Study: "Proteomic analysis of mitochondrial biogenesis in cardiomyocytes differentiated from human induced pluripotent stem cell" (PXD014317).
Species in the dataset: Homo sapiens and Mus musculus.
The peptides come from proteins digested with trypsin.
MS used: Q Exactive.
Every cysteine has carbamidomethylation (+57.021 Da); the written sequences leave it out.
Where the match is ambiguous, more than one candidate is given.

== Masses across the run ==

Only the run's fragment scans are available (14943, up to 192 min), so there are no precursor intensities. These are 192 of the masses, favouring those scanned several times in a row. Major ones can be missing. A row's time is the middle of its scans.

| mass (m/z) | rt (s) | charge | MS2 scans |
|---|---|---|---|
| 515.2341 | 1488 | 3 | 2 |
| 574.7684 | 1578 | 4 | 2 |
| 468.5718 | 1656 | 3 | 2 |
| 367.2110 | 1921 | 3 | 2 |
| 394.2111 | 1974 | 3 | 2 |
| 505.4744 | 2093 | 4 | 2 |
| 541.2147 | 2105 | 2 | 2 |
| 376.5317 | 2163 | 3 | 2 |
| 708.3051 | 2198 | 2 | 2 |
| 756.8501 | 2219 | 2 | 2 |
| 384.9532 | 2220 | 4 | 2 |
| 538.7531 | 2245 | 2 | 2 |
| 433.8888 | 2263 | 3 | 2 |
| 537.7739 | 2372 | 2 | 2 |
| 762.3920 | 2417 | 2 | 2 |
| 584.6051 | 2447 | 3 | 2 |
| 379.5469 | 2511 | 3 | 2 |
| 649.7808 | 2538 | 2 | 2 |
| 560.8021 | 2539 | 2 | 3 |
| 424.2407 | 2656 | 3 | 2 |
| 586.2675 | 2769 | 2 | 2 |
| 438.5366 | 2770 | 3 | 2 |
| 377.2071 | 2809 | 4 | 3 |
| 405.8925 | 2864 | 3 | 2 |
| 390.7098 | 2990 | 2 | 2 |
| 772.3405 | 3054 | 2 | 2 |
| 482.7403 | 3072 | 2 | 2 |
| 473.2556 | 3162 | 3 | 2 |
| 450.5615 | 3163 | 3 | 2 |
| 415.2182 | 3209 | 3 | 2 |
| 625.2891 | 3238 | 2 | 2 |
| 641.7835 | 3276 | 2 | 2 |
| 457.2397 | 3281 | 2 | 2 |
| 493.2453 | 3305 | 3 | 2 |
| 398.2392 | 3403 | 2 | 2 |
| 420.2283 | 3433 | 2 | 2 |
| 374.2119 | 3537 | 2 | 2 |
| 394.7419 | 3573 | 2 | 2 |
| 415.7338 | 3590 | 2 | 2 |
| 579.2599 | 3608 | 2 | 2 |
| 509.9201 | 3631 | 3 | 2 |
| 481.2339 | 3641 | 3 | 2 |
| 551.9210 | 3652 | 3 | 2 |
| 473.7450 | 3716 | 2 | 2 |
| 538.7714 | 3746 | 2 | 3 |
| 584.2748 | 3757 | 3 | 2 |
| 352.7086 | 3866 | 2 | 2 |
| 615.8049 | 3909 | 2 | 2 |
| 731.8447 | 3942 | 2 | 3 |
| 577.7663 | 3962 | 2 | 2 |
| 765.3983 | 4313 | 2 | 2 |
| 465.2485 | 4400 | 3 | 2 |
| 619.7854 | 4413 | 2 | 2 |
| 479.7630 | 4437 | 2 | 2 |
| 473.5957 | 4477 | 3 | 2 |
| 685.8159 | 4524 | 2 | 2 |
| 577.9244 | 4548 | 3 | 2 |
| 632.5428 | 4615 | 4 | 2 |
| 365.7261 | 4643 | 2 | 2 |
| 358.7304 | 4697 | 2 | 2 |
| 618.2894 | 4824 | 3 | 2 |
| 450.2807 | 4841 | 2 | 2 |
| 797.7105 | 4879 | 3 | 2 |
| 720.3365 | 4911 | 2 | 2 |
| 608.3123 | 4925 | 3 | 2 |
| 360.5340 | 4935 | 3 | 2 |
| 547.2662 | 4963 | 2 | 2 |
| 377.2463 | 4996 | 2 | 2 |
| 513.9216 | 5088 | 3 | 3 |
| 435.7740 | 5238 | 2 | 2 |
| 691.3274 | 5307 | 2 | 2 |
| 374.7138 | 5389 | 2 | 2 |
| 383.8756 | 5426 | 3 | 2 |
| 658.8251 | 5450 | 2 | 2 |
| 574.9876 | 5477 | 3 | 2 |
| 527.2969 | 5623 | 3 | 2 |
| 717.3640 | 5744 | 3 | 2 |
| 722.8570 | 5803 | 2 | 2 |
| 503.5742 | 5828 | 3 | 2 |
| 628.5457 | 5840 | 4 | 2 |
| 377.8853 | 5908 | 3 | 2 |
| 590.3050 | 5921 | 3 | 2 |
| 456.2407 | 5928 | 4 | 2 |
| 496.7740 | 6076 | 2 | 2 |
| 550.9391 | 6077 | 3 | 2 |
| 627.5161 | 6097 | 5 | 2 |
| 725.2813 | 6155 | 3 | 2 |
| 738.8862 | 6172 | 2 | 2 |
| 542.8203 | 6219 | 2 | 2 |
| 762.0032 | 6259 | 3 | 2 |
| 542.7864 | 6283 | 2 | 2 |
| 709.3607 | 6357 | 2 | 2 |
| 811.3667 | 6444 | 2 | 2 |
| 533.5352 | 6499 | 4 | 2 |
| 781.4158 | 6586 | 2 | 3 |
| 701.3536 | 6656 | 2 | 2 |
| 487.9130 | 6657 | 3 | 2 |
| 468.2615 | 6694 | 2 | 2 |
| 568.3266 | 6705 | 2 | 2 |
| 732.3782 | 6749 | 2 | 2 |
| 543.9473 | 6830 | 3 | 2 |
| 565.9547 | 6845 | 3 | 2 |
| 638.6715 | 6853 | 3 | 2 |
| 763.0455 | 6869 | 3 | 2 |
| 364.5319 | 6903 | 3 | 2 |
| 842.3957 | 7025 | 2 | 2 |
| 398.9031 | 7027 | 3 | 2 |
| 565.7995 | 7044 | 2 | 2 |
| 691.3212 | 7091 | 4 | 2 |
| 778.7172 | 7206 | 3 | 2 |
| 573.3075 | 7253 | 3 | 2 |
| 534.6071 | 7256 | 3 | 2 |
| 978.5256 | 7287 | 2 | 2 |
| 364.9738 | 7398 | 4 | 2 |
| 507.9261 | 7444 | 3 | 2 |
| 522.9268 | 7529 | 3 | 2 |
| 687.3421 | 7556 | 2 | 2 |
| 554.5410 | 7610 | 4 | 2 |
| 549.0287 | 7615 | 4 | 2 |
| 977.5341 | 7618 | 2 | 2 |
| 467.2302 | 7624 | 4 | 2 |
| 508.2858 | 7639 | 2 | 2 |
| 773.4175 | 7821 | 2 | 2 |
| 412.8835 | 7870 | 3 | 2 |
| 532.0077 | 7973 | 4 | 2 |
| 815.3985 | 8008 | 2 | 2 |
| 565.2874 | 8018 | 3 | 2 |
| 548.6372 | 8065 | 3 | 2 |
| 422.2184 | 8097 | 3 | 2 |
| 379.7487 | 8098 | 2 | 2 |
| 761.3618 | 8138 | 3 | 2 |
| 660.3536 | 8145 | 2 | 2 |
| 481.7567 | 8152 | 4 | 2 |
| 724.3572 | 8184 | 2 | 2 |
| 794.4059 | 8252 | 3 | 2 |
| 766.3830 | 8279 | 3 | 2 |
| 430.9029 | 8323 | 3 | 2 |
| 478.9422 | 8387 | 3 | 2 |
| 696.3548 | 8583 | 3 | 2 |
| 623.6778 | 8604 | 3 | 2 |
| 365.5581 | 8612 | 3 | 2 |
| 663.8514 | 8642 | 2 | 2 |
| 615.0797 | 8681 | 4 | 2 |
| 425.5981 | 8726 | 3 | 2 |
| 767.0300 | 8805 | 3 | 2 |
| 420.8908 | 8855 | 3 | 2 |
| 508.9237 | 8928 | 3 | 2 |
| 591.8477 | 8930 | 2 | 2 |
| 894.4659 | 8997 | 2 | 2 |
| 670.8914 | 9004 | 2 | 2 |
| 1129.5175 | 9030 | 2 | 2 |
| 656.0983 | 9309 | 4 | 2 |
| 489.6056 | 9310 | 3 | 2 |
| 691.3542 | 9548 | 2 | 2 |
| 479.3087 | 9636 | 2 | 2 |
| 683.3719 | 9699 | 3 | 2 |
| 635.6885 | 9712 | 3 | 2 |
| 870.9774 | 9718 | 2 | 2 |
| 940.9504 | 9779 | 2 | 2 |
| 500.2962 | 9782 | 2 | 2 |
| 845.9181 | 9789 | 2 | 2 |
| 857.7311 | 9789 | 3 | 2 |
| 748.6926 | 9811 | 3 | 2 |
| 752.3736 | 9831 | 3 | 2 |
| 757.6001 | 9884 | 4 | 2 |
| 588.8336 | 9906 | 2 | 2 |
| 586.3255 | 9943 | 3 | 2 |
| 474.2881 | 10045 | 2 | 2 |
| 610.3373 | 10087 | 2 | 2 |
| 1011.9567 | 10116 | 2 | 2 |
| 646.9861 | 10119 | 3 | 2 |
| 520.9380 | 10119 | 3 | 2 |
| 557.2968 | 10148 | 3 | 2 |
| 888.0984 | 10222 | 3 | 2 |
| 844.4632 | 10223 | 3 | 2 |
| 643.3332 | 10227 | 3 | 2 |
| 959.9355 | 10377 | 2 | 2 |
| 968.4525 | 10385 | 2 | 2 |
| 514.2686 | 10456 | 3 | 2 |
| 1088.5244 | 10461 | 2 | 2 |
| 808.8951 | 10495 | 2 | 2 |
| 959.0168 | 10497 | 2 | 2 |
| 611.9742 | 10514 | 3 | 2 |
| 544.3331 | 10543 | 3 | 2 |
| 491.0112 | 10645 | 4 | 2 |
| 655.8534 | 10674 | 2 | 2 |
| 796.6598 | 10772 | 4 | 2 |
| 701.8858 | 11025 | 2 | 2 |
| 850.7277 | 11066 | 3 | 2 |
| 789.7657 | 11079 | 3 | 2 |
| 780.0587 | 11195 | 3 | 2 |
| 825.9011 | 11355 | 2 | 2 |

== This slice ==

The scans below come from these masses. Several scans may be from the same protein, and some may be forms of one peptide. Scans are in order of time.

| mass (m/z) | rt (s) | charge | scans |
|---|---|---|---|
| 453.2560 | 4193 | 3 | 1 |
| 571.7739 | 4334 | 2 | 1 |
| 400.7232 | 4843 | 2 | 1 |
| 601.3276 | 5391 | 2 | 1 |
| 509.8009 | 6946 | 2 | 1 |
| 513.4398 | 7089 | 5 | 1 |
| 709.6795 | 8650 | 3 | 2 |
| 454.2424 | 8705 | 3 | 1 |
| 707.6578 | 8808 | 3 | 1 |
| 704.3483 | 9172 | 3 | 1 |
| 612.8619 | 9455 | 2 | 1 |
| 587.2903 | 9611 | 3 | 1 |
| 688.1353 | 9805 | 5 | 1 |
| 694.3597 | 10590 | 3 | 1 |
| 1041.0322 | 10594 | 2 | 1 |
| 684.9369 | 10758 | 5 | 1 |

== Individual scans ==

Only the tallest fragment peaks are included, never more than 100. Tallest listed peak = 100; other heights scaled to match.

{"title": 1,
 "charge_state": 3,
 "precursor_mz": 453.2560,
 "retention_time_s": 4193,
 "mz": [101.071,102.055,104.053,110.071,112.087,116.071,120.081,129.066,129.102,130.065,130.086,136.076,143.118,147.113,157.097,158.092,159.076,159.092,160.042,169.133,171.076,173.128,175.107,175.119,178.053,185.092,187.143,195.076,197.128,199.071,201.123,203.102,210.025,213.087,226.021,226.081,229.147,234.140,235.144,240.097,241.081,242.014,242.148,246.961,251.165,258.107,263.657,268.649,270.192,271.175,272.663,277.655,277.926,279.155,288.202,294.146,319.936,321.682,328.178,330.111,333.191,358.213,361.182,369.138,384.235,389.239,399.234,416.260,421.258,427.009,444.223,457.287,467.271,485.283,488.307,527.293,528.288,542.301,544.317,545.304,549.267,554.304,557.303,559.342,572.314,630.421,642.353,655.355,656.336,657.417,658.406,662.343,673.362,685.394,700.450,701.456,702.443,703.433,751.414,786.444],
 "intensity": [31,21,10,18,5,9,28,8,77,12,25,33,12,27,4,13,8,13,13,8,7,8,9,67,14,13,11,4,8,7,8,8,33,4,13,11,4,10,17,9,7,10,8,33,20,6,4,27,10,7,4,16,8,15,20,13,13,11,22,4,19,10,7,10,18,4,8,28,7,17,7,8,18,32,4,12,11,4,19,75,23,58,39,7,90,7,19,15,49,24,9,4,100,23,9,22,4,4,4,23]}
Ions assigned: 175.119 is y1 +R | 288.202 is y2 +L | 416.260 is y3 +Q | 545.304 is y4 +E | 673.362 is y5 +Q | 786.444 is y6 +I | 270.192 is b2 +RL | 384.235 is b3 +N | 485.283 is b4 +T | 572.314 is b5 +S | 685.394 is b6 +I | 158.092 is y1-17 | 271.175 is y2-17 | 399.234 is y3-17 | 527.293 is y4-18 | 655.355 is y5-18 | 656.336 is y5-17 | 328.178 is y5-18^2+ | 467.271 is b4-18 | 234.140 is b4-18^2+ | 554.304 is b5-18 | 277.655 is b5-18^2+ | 457.287 is a4 | 544.317 is a5 | 173.128 is int. SI-28 | 201.123 is int. SI | 240.097 is int. QE-18 | 242.148 is int. IQ | 258.107 is int. QE | 101.071 is Imm-Q | 102.055 is Imm-E | 112.087 is Imm-R-17
Putative peptide: RLNTSIQEQLR
Conf.: 99%

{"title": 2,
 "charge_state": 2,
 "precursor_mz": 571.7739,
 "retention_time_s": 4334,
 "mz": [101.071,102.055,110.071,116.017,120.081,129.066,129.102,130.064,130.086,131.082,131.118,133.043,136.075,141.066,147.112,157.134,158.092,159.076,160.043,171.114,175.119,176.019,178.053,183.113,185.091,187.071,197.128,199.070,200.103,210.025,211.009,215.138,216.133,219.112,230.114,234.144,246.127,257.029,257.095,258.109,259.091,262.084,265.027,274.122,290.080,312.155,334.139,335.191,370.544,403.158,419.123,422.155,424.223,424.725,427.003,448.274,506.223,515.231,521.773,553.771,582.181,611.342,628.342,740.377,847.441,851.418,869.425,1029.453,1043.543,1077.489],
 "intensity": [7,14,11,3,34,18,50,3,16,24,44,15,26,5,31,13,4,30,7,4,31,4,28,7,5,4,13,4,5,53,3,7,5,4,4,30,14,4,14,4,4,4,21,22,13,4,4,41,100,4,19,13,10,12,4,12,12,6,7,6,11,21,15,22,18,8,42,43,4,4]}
Ions assigned: 147.112 is y1 +K | 234.144 is y2 +S | 335.191 is y3 +T | 448.274 is y4 +I | 611.342 is y5 +Y | 740.377 is y6 +E | 869.425 is y7 +E | 1029.453 is y8 +C | 515.231 is y8^2+ | 274.122 is b2 +IC | 403.158 is b3 +E | 129.102 is y1-18 | 130.086 is y1-17 | 216.133 is y2-18 | 851.418 is y7-18 | 506.223 is y8-18^2+ | 246.127 is a2 | 419.123 is int. CEE | 422.155 is int. EEY | 582.181 is int. CEEY | 102.055 is Imm-E | 133.043 is Imm-C(cam) | 136.075 is Imm-Y
Putative peptide: ICEEYITSK
Conf.: 99%

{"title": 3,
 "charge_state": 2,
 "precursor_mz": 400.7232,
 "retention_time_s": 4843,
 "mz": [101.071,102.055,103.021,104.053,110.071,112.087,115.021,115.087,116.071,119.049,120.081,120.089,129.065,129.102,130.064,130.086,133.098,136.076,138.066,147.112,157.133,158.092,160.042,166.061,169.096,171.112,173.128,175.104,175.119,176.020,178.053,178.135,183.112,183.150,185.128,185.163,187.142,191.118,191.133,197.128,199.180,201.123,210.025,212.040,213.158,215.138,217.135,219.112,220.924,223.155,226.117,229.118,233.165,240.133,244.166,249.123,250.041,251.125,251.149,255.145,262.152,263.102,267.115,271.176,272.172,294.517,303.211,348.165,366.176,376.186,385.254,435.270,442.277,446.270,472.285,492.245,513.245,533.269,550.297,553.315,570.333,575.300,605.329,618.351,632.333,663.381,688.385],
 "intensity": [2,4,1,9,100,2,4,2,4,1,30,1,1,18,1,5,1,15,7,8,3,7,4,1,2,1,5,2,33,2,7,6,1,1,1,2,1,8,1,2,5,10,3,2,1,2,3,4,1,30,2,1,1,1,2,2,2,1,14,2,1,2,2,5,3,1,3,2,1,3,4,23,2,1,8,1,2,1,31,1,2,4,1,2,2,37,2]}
Ions assigned: 147.112 is y1 +K | 550.297 is y5 | 663.381 is y6 +I | 251.149 is b2 +HI | 129.102 is y1-18 | 130.086 is y1-17 | 348.165 is y3-17 | 533.269 is y5-17 | 223.155 is a2 | 101.071 is int. GA-28 | 129.065 is int. GA | 104.053 is Imm-M | 110.071 is Imm-H
Putative peptide: HIKGAM[Oxidation]K
Conf.: 60%
Other contenders: none of these, probability 40%

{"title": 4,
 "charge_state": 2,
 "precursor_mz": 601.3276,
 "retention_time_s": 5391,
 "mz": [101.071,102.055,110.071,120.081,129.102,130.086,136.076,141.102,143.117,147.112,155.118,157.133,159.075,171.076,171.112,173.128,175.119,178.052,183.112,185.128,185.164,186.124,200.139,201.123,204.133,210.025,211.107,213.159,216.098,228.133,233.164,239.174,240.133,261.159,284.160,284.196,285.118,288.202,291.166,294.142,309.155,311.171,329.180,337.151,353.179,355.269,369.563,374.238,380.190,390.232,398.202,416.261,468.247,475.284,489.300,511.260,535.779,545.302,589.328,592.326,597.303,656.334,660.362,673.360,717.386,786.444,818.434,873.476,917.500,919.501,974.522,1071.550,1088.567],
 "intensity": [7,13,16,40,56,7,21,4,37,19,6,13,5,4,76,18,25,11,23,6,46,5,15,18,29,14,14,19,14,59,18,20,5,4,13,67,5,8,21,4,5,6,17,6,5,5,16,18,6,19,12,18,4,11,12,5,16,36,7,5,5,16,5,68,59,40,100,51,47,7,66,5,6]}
Relative to scan 1, the neutral mass is about 156.11 Da lighter. The peaks in common include that scan's y1, y2, y3, y4, y5 and y6. Moved by the same mass: that scan's b3 to 228.133 (b2 here), b4 to 329.180 (b3 here).
Ions assigned: 175.119 is y1 +R | 288.202 is y2 +L | 416.261 is y3 +Q | 545.302 is y4 +E | 673.360 is y5 +Q | 786.444 is y6 +I | 873.476 is y7 +S | 974.522 is y8 +T | 1088.567 is y9 +N | 228.133 is b2 +LN | 329.180 is b3 +T | 656.334 is y5-17 | 535.779 is y9-18^2+ | 211.107 is b2-17 | 311.171 is b3-18 | 398.202 is b4-18 | 200.139 is a2 | 592.326 is precursor-18^2+ | 101.071 is Imm-Q | 102.055 is Imm-E
Putative peptide: LNTSIQEQLR
Conf.: 99%

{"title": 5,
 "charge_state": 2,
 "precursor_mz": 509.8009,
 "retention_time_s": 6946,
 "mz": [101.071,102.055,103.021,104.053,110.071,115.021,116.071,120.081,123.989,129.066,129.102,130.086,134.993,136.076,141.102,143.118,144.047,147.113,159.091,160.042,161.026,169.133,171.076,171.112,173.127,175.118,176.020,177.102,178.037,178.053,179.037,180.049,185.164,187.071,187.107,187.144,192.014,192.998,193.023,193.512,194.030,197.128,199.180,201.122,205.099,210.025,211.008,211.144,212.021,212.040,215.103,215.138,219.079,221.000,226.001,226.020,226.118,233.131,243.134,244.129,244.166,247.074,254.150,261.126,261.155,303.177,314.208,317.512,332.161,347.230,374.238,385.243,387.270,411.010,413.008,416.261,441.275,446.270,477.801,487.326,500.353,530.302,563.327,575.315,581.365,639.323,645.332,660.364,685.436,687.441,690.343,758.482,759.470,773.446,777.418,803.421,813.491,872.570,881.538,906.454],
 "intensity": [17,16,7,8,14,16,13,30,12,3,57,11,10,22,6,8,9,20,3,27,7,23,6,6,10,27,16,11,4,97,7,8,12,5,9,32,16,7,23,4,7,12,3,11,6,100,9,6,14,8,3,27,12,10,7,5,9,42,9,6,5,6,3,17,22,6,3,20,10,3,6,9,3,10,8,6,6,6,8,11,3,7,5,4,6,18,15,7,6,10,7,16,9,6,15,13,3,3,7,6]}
Ions assigned: 147.113 is y1 +K | 261.155 is y2 +N | 374.238 is y3 +I | 487.326 is y4 +L | 244.166 is y4^2+ | 687.441 is y6 +SI | 758.482 is y7 +A | 261.126 is b2 +M[Oxidation]L | 332.161 is b3 +A | 129.102 is y1-18 | 130.086 is y1-17 | 244.129 is y2-17 | 197.128 is b2-64 | 581.365 is b6-64 | 233.131 is a2 | 477.801 is precursor-64^2+ | 104.053 is Imm-M
Putative peptide: M[Oxidation]LASILINK
Conf.: 90%

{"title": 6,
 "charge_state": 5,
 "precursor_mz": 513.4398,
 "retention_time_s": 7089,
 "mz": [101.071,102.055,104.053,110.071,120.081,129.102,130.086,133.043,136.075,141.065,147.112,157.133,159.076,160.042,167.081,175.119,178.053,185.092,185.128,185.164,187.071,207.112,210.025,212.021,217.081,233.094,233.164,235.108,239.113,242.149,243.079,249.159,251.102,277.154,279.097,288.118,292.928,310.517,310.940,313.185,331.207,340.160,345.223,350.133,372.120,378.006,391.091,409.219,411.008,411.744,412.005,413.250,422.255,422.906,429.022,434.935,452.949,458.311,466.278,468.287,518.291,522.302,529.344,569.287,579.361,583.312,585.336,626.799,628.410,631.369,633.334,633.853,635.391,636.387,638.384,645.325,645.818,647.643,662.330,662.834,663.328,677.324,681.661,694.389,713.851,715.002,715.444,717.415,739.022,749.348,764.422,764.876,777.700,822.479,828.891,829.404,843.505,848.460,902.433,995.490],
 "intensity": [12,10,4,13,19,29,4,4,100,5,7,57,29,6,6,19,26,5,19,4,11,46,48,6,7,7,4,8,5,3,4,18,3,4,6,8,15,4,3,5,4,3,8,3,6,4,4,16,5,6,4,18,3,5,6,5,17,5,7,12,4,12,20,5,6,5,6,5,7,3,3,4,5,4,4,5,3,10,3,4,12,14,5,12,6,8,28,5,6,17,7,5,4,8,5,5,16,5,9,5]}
Ions assigned: 175.119 is y1 +R | 466.278 is y3 +YK | 579.361 is y4 +I | 694.389 is y5 +D | 822.479 is y6 +K | 411.744 is y6^2+ | 468.287 is y7^2+ +I | 583.312 is y9^2+ +DD | 663.328 is y10^2+ +C | 713.851 is y11^2+ +T | 828.891 is y13^2+ +ET | 902.433 is y14^2+ +F | 647.643 is y15^3+ +H | 715.002 is y17^3+ +TT | 235.108 is b2 +AY | 350.133 is b3 +D | 207.112 is a2 | 288.118 is int. DAT | 340.160 is int. TTH | 391.091 is int. CDD | 102.055 is Imm-E | 110.071 is Imm-H | 120.081 is Imm-F | 133.043 is Imm-C(cam) | 136.075 is Imm-Y
Putative peptide: AYDATTHFETTCDDIKDIYKR
Conf.: 99%

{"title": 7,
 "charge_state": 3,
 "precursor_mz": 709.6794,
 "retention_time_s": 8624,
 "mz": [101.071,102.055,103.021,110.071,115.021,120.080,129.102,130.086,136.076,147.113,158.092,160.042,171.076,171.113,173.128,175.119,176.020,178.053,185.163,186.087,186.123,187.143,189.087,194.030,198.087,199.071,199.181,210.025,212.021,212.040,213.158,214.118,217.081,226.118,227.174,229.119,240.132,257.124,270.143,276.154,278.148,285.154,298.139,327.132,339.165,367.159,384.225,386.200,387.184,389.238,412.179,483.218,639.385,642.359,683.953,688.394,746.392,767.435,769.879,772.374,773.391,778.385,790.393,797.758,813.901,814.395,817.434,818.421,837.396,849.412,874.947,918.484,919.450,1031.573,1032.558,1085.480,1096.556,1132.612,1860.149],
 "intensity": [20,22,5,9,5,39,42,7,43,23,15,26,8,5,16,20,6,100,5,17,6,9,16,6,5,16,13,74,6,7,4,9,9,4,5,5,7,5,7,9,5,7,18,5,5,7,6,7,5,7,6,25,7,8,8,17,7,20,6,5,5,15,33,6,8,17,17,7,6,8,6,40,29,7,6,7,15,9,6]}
Ions assigned: 147.113 is y1 +K | 276.154 is y2 +E | 389.238 is y3 +L | 688.394 is y6 +GNK | 817.434 is y7 +E | 918.484 is y8 +T | 1031.573 is y9 +L | 1132.612 is y10 +T | 778.385 is y13^2+ +FEM[Oxidation] | 813.901 is y14^2+ +A | 849.412 is y15^2+ +A | 217.081 is b2 +ES | 129.102 is y1-18 | 130.086 is y1-17 | 769.879 is y13-17^2+ | 199.071 is b2-18 | 298.139 is b3-18 | 412.179 is b4-18 | 483.218 is b5-18 | 102.055 is a1 | 189.087 is a2 | 257.124 is int. NAA | 285.154 is int. VNA | 120.080 is Imm-F
Putative peptide: ESVNAAFEM[Oxidation]TLTEGNKLEK
Conf.: 99%

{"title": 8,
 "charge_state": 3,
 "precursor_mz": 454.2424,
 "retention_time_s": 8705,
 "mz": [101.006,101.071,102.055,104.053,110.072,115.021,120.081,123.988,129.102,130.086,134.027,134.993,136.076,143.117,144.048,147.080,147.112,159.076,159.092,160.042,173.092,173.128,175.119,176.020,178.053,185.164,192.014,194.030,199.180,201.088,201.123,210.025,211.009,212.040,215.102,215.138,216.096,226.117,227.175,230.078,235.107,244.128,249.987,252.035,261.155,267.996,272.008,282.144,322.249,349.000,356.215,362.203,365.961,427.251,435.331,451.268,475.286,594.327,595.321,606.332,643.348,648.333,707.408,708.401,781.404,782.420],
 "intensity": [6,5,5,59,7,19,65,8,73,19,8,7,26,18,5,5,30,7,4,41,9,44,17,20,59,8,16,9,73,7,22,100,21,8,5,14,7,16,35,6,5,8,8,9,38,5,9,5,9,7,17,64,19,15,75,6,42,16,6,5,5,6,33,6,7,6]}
Ions assigned: 147.112 is y1 +K | 261.155 is y2 +N | 362.203 is y3 +T | 475.286 is y4 +L | 606.332 is y5 +M | 227.175 is b2 +LI | 356.215 is b3 +E | 427.251 is b4 +A | 129.102 is y1-18 | 130.086 is y1-17 | 244.128 is y2-17 | 173.092 is y3-17^2+ | 199.180 is a2 | 102.055 is Imm-E | 104.053 is Imm-M
Putative peptide: LIEAVDNMLTNK
Conf.: 99%

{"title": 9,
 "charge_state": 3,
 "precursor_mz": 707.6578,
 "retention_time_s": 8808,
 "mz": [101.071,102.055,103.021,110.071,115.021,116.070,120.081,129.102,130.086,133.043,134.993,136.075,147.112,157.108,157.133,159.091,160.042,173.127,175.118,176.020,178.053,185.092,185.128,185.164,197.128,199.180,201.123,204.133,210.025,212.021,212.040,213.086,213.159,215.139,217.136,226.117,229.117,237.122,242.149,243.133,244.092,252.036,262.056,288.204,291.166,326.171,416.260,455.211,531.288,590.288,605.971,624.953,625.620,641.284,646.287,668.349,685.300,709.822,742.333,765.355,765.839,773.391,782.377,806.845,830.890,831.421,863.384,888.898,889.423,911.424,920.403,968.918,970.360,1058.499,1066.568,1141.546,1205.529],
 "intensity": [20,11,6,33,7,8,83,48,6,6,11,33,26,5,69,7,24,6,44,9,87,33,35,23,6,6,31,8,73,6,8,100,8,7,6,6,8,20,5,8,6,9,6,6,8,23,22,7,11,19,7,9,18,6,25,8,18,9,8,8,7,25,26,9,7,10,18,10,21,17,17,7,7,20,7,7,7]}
Ions assigned: 175.118 is y1 +R | 288.204 is y2 +L | 416.260 is y3 +Q | 531.288 is y4 +D | 668.349 is y5 +H | 782.377 is y6 +N | 911.424 is y7 +E | 1058.499 is y8 +F | 1205.529 is y9 +M[Oxidation] | 920.403 is y14^2+ | 968.918 is y15^2+ +P | 646.287 is y15^3+ | 185.128 is b2 +AL | 157.108 is y1-18 | 765.355 is y6-17 | 157.133 is a2 | 326.171 is int. LPD | 455.211 is int. PDIE | 101.071 is Imm-Q | 102.055 is Imm-E | 110.071 is Imm-H | 120.081 is Imm-F | 136.075 is Imm-Y
Putative peptide: ALPDIENYM[Oxidation]FENHDQLR
Conf.: 99%

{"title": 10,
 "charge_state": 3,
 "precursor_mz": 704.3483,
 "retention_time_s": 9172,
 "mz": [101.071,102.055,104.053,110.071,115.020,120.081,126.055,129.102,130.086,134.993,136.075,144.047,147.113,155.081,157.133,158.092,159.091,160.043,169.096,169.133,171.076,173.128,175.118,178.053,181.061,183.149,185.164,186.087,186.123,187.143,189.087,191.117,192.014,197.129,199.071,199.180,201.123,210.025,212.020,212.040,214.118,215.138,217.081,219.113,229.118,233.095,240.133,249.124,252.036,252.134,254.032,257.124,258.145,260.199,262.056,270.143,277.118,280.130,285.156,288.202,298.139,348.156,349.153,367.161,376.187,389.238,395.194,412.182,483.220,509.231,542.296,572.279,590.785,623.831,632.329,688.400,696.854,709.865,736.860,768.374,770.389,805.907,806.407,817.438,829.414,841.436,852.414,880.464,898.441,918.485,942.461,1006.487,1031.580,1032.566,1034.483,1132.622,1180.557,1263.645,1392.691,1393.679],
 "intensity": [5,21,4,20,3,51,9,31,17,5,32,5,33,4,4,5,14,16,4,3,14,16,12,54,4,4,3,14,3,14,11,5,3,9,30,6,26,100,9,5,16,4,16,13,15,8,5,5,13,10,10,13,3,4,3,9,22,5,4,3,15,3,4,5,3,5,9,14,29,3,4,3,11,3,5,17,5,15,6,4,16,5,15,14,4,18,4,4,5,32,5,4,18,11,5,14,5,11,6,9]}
Against scan 7, this peptide measures about 15.99 Da lighter. Shared peaks include scan 7's b2, y1, y3, y6, y7, y8, y9 and y10. Moved by the same mass, divided by the ion's charge: scan 7's y13^2+ to 770.389, y14^2+ to 805.907.
Ions assigned: 147.113 is y1 +K | 389.238 is y3 +LE | 688.400 is y6 +GNK | 817.438 is y7 +E | 918.485 is y8 +T | 1031.580 is y9 +L | 1132.622 is y10 +T | 1263.645 is y11 +M | 632.329 is y11^2+ | 1392.691 is y12 +E | 696.854 is y12^2+ | 770.389 is y13^2+ +F | 805.907 is y14^2+ +A | 841.436 is y15^2+ +A | 898.441 is y16^2+ +N | 217.081 is b2 +ES | 572.279 is b6 | 129.102 is y1-18 | 130.086 is y1-17 | 258.145 is y2-18 | 623.831 is y11-17^2+ | 199.071 is b2-18 | 298.139 is b3-18 | 412.182 is b4-18 | 483.220 is b5-18 | 102.055 is a1 | 189.087 is a2 | 257.124 is int. NAA | 285.156 is int. VNA | 348.156 is int. AFE | 104.053 is Imm-M | 120.081 is Imm-F
Putative peptide: ESVNAAFEMTLTEGNKLEK
Conf.: 99%

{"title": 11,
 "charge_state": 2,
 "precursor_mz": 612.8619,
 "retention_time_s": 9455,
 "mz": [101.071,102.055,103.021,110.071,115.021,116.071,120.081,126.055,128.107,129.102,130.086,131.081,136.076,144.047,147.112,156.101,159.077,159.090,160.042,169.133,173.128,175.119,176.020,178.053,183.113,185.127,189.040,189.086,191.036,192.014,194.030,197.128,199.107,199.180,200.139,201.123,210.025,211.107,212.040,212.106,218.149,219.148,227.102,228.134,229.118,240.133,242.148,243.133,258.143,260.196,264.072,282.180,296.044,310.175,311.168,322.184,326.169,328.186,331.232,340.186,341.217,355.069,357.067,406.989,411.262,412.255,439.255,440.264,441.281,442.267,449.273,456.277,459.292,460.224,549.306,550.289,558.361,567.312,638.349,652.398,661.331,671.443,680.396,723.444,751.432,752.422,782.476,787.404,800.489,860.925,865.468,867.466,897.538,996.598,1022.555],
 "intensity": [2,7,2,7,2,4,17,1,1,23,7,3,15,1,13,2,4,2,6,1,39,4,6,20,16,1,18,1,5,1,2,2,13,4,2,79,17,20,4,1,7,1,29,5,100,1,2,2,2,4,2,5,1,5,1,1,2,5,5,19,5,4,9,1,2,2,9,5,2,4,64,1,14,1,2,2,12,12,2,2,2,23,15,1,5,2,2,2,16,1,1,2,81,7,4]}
Ions assigned: 147.112 is y1 +K | 218.149 is y2 +A | 331.232 is y3 +L | 459.292 is y4 +Q | 558.361 is y5 +V | 671.443 is y6 +L | 800.489 is y7 +E | 897.538 is y8 +P | 449.273 is y8^2+ | 996.598 is y9 +V | 229.118 is b2 +EV | 328.186 is b3 +V | 129.102 is y1-18 | 130.086 is y1-17 | 200.139 is y2-18 | 441.281 is y4-18 | 442.267 is y4-17 | 782.476 is y7-18 | 440.264 is y8-18^2+ | 211.107 is b2-18 | 310.175 is b3-18 | 102.055 is a1 | 201.123 is a2 | 169.133 is int. VP-28 | 185.127 is int. LA | 197.128 is int. VP | 199.107 is int. PE-28 | 227.102 is int. PE | 228.134 is int. VQ | 242.148 is int. QL | 243.133 is int. EL | 326.169 is int. VPE | 340.186 is int. PEL | 341.217 is int. LVQ | 412.255 is int. VQLA | 439.255 is int. VPEL | 567.312 is int. PELVQ | 680.396 is int. PELVQL | 101.071 is Imm-Q
Putative peptide: EVVPELVQLAK
Conf.: 99%

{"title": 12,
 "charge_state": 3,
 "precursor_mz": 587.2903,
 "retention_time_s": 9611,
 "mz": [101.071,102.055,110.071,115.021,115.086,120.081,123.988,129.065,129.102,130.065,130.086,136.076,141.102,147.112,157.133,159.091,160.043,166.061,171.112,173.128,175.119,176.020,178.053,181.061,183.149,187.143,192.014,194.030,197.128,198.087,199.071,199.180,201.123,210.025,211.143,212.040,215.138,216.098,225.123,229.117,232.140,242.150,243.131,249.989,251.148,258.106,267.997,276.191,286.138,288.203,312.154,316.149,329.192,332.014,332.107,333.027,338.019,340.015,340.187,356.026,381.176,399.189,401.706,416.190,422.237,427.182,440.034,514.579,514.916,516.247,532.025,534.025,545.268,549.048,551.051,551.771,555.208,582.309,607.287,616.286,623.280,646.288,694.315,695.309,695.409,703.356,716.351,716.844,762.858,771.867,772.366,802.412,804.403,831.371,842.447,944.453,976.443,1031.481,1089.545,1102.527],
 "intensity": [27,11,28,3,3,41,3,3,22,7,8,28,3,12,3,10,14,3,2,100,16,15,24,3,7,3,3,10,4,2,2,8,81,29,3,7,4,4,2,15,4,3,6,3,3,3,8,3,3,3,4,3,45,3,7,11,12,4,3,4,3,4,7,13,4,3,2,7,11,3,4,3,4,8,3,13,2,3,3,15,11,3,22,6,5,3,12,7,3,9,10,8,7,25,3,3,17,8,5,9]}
Ions assigned: 175.119 is y1 +R | 623.280 is y5 | 694.315 is y6 +A | 831.371 is y7 +H | 416.190 is y7^2+ | 944.453 is y8 +L | 1031.481 is y9 +S | 516.247 is y9^2+ | 1102.527 is y10 +A | 551.771 is y10^2+ | 616.286 is y11^2+ +E | 716.351 is y13^2+ +SL | 201.123 is b2 +SL | 607.287 is y11-18^2+ | 771.867 is y14-17^2+ | 312.154 is b3-17 | 399.189 is b4-17 | 173.128 is a2 | 101.071 is Imm-Q | 102.055 is Imm-E | 110.071 is Imm-H | 772.366 is y14-17^2+ isotope
Putative peptide: SLQSLEASLHAMESTR
Conf.: 99%

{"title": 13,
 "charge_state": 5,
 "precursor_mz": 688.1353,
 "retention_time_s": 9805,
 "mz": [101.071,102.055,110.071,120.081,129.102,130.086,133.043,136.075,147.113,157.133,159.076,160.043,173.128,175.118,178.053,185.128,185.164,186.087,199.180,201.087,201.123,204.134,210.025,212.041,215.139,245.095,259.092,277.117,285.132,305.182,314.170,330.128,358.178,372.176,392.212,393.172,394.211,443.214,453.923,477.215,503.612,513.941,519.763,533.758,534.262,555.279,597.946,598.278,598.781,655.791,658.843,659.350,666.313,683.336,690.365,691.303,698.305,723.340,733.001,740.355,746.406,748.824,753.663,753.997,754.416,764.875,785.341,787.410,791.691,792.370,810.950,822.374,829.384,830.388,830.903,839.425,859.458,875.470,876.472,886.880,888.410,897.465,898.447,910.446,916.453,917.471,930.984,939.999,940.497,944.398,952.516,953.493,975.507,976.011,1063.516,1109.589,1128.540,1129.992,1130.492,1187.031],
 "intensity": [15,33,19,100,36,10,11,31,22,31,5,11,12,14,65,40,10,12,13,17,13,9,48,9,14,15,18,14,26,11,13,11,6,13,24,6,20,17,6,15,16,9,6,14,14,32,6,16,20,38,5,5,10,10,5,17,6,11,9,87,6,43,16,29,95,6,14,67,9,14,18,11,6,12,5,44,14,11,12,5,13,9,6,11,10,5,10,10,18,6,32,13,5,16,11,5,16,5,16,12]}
Ions assigned: 147.113 is y1 +K | 204.134 is y2 +G | 305.182 is y3 +T | 392.212 is y4 +S | 555.279 is y5 +Y | 683.336 is y6 +Q | 740.355 is y7 +G | 839.425 is y8 +V | 952.516 is y9 +L | 897.465 is y16^2+ | 285.132 is b2 +FH | 698.305 is b5 +EFH | 785.341 is b6 +S | 393.172 is b6^2+ | 477.215 is b8^2+ +PA | 533.758 is b9^2+ +L | 598.278 is b10^2+ +E | 655.791 is b11^2+ +D | 691.303 is b12^2+ +A | 748.824 is b13^2+ +D | 886.880 is b15^2+ +FE | 1129.992 is b19^2+ | 753.663 is b19^3+ | 129.102 is y1-18 | 130.086 is y1-17 | 666.313 is y6-17 | 723.340 is y7-17 | 314.170 is int. ALE | 358.178 is int. PM[Oxidation]I | 101.071 is Imm-Q | 102.055 is Imm-E | 110.071 is Imm-H | 120.081 is Imm-F | 136.075 is Imm-Y | 534.262 is b9^2+ isotope | 598.781 is b10^2+ isotope | 753.997 is b19^3+ isotope
Putative peptide: FHEFHSPALEDADFENKPM[Oxidation]ILLVGQYSTGK
Conf.: 99%

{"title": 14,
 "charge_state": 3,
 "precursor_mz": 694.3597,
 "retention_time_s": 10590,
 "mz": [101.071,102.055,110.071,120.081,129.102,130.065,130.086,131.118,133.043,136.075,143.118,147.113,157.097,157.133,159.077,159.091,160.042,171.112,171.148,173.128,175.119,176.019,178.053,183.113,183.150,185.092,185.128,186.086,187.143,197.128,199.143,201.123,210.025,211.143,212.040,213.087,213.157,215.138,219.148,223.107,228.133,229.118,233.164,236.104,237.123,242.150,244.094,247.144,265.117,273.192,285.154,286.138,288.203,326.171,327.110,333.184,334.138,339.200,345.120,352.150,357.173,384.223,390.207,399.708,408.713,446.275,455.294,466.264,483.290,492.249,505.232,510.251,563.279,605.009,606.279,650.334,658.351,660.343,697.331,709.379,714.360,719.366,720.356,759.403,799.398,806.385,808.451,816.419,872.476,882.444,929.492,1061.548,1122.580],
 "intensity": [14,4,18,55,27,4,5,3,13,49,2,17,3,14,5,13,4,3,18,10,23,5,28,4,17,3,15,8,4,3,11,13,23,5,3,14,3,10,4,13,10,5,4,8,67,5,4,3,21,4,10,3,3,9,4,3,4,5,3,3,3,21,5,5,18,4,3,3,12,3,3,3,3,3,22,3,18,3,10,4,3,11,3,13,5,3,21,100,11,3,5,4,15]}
Ions assigned: 175.119 is y1 +R | 390.207 is y3 +NT | 505.232 is y4 +D | 606.279 is y5 +T | 719.366 is y6 +L | 816.419 is y7 +P | 408.713 is y7^2+ | 929.492 is y8 +L | 199.143 is b2 +VV | 384.223 is b4 +GQ | 483.290 is b5 +V | 808.451 is b8 +PDL | 799.398 is y7-17 | 399.708 is y7-18^2+ | 466.264 is b5-17 | 171.148 is a2 | 455.294 is a5 | 285.154 is int. VGQ | 326.171 is int. PDL | 327.110 is int. PSC-18 | 345.120 is int. PSC | 510.251 is int. PDLPS | 101.071 is Imm-Q | 133.043 is Imm-C(cam)
Putative peptide: VVGQVPDLPSCLPLTDNTR
Conf.: 99%

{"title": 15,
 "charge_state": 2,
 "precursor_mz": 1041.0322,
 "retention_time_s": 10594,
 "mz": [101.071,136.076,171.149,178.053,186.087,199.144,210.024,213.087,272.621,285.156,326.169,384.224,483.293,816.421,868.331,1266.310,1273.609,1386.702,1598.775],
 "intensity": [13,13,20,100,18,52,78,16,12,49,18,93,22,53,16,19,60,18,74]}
The same neutral mass as scan 14, at another charge and at about the same time. Shared peaks include scan 14's b2, b4, b5 and y7.
Ions assigned: 816.421 is y7 | 1273.609 is y11 | 1386.702 is y12 +L | 1598.775 is y14 +PD | 199.144 is b2 +VV | 384.224 is b4 +GQ | 483.293 is b5 +V | 171.149 is a2 | 186.087 is int. GQ | 213.087 is int. PD | 285.156 is int. VGQ | 326.169 is int. PDL | 101.071 is Imm-Q
Putative peptide: VVGQVPDLPSCLPLTDNTR
Conf.: 90%

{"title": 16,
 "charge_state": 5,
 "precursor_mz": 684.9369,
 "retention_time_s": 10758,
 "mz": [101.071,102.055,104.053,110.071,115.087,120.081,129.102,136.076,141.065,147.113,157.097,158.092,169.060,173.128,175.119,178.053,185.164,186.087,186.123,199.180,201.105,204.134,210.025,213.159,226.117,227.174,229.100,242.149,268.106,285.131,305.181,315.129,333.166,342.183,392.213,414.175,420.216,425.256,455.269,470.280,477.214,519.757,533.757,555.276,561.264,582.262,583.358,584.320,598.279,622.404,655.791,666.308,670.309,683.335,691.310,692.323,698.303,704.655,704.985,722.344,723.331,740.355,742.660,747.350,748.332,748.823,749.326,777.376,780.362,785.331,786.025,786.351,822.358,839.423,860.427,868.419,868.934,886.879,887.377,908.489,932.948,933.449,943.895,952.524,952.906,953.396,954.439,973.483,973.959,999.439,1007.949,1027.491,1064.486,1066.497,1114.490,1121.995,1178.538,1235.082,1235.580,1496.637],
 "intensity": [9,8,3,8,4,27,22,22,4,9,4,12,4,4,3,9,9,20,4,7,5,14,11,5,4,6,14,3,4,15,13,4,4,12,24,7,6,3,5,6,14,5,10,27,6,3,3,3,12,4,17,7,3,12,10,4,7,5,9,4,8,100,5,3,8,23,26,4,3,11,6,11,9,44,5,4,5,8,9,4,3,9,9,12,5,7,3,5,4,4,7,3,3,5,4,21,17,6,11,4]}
Relative to scan 13, this peptide measures about 15.99 Da lighter. Recurring here: that scan's y1, y2, y3, y4, y5, y6, y7 and y8. Shifted by that mass, divided by the ion's charge: that scan's b19^2+ to 1121.995, b19^3+ to 748.332.
Ions assigned: 147.113 is y1 +K | 204.134 is y2 +G | 305.181 is y3 +T | 392.213 is y4 +S | 555.276 is y5 +Y | 683.335 is y6 +Q | 740.355 is y7 +G | 839.423 is y8 +V | 420.216 is y8^2+ | 285.131 is b2 +FH | 414.175 is b3 +E | 698.303 is b5 +FH | 785.331 is b6 +S | 477.214 is b8^2+ +PA | 533.757 is b9^2+ +L | 598.279 is b10^2+ +E | 655.791 is b11^2+ +D | 691.310 is b12^2+ +A | 1496.637 is b13 +D | 748.823 is b13^2+ | 822.358 is b14^2+ +F | 886.879 is b15^2+ +E | 943.895 is b16^2+ +N | 1007.949 is b17^2+ +K | 704.655 is b18^3+ +P | 1121.995 is b19^2+ +M | 748.332 is b19^3+ | 1178.538 is b20^2+ +I | 786.025 is b20^3+ | 1235.082 is b21^2+ +L | 129.102 is y1-18 | 186.123 is y2-18 | 666.308 is y6-17 | 333.166 is y6-18^2+ | 722.344 is y7-18 | 723.331 is y7-17 | 999.439 is b17-17^2+ | 670.309 is a5 | 157.097 is int. VG | 158.092 is int. GQ-28 | 185.164 is int. LV-28 | 186.087 is int. GQ | 199.180 is int. IL-28 | 201.105 is int. PM-28 | 213.159 is int. LV | 227.174 is int. IL | 229.100 is int. PM | 342.183 is int. PMI | 455.269 is int. PMIL | 470.280 is int. KPMI | 101.071 is Imm-Q | 102.055 is Imm-E | 104.053 is Imm-M | 110.071 is Imm-H | 120.081 is Imm-F | 136.076 is Imm-Y | 704.985 is b18^3+ isotope | 749.326 is b13^2+ isotope | 887.377 is b15^2+ isotope | 1235.580 is b21^2+ isotope
Putative peptide: FHEFHSPALEDADFENKPMILLVGQYSTGK
Conf.: 99%

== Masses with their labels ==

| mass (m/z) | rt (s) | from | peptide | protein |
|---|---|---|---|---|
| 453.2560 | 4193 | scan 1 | RLNTSIQEQLR | Unc45b |
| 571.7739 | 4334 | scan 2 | ICEEYITSK | Unc45b |
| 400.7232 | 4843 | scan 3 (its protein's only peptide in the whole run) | HIKGAM[Oxidation]K (uncertain) | OR7A10, if the peptide is right (rests on one peptide) |
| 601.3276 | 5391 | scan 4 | LNTSIQEQLR | Unc45b |
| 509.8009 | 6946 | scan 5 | M[Oxidation]LASILINK | Unc45b |
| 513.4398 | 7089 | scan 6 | AYDATTHFETTCDDIKDIYKR | Gdi2 |
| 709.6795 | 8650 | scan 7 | ESVNAAFEM[Oxidation]TLTEGNKLEK | Echs1 |
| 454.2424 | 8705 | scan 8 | LIEAVDNMLTNK | Ehd4 |
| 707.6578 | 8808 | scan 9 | ALPDIENYM[Oxidation]FENHDQLR | Unc45b |
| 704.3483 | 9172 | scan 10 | ESVNAAFEMTLTEGNKLEK | Echs1 |
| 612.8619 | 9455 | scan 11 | EVVPELVQLAK | Unc45b |
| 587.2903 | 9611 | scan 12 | SLQSLEASLHAMESTR | Smc3 |
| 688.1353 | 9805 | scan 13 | FHEFHSPALEDADFENKPM[Oxidation]ILLVGQYSTGK | Ehd4 |
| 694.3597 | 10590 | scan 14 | VVGQVPDLPSCLPLTDNTR | Unc45b |
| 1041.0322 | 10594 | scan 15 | VVGQVPDLPSCLPLTDNTR | Unc45b |
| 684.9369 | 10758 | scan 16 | FHEFHSPALEDADFENKPMILLVGQYSTGK | Ehd4 |

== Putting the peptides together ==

- Scans 1, 2, 4, 5, 9, 11, 14 and 15: 7 peptides of Protein unc-45 homolog B (Unc45b, Q8CGY6). These scans cover residues 119-129, 334-361, 378-386, 590-600 and 762-778 of its 931 residues.
- Scans 8, 13 and 16: 2 peptides of EH domain-containing protein 4 (Ehd4, Q9EQP2). These scans cover residues 45-74 and 381-392 of its 541 residues.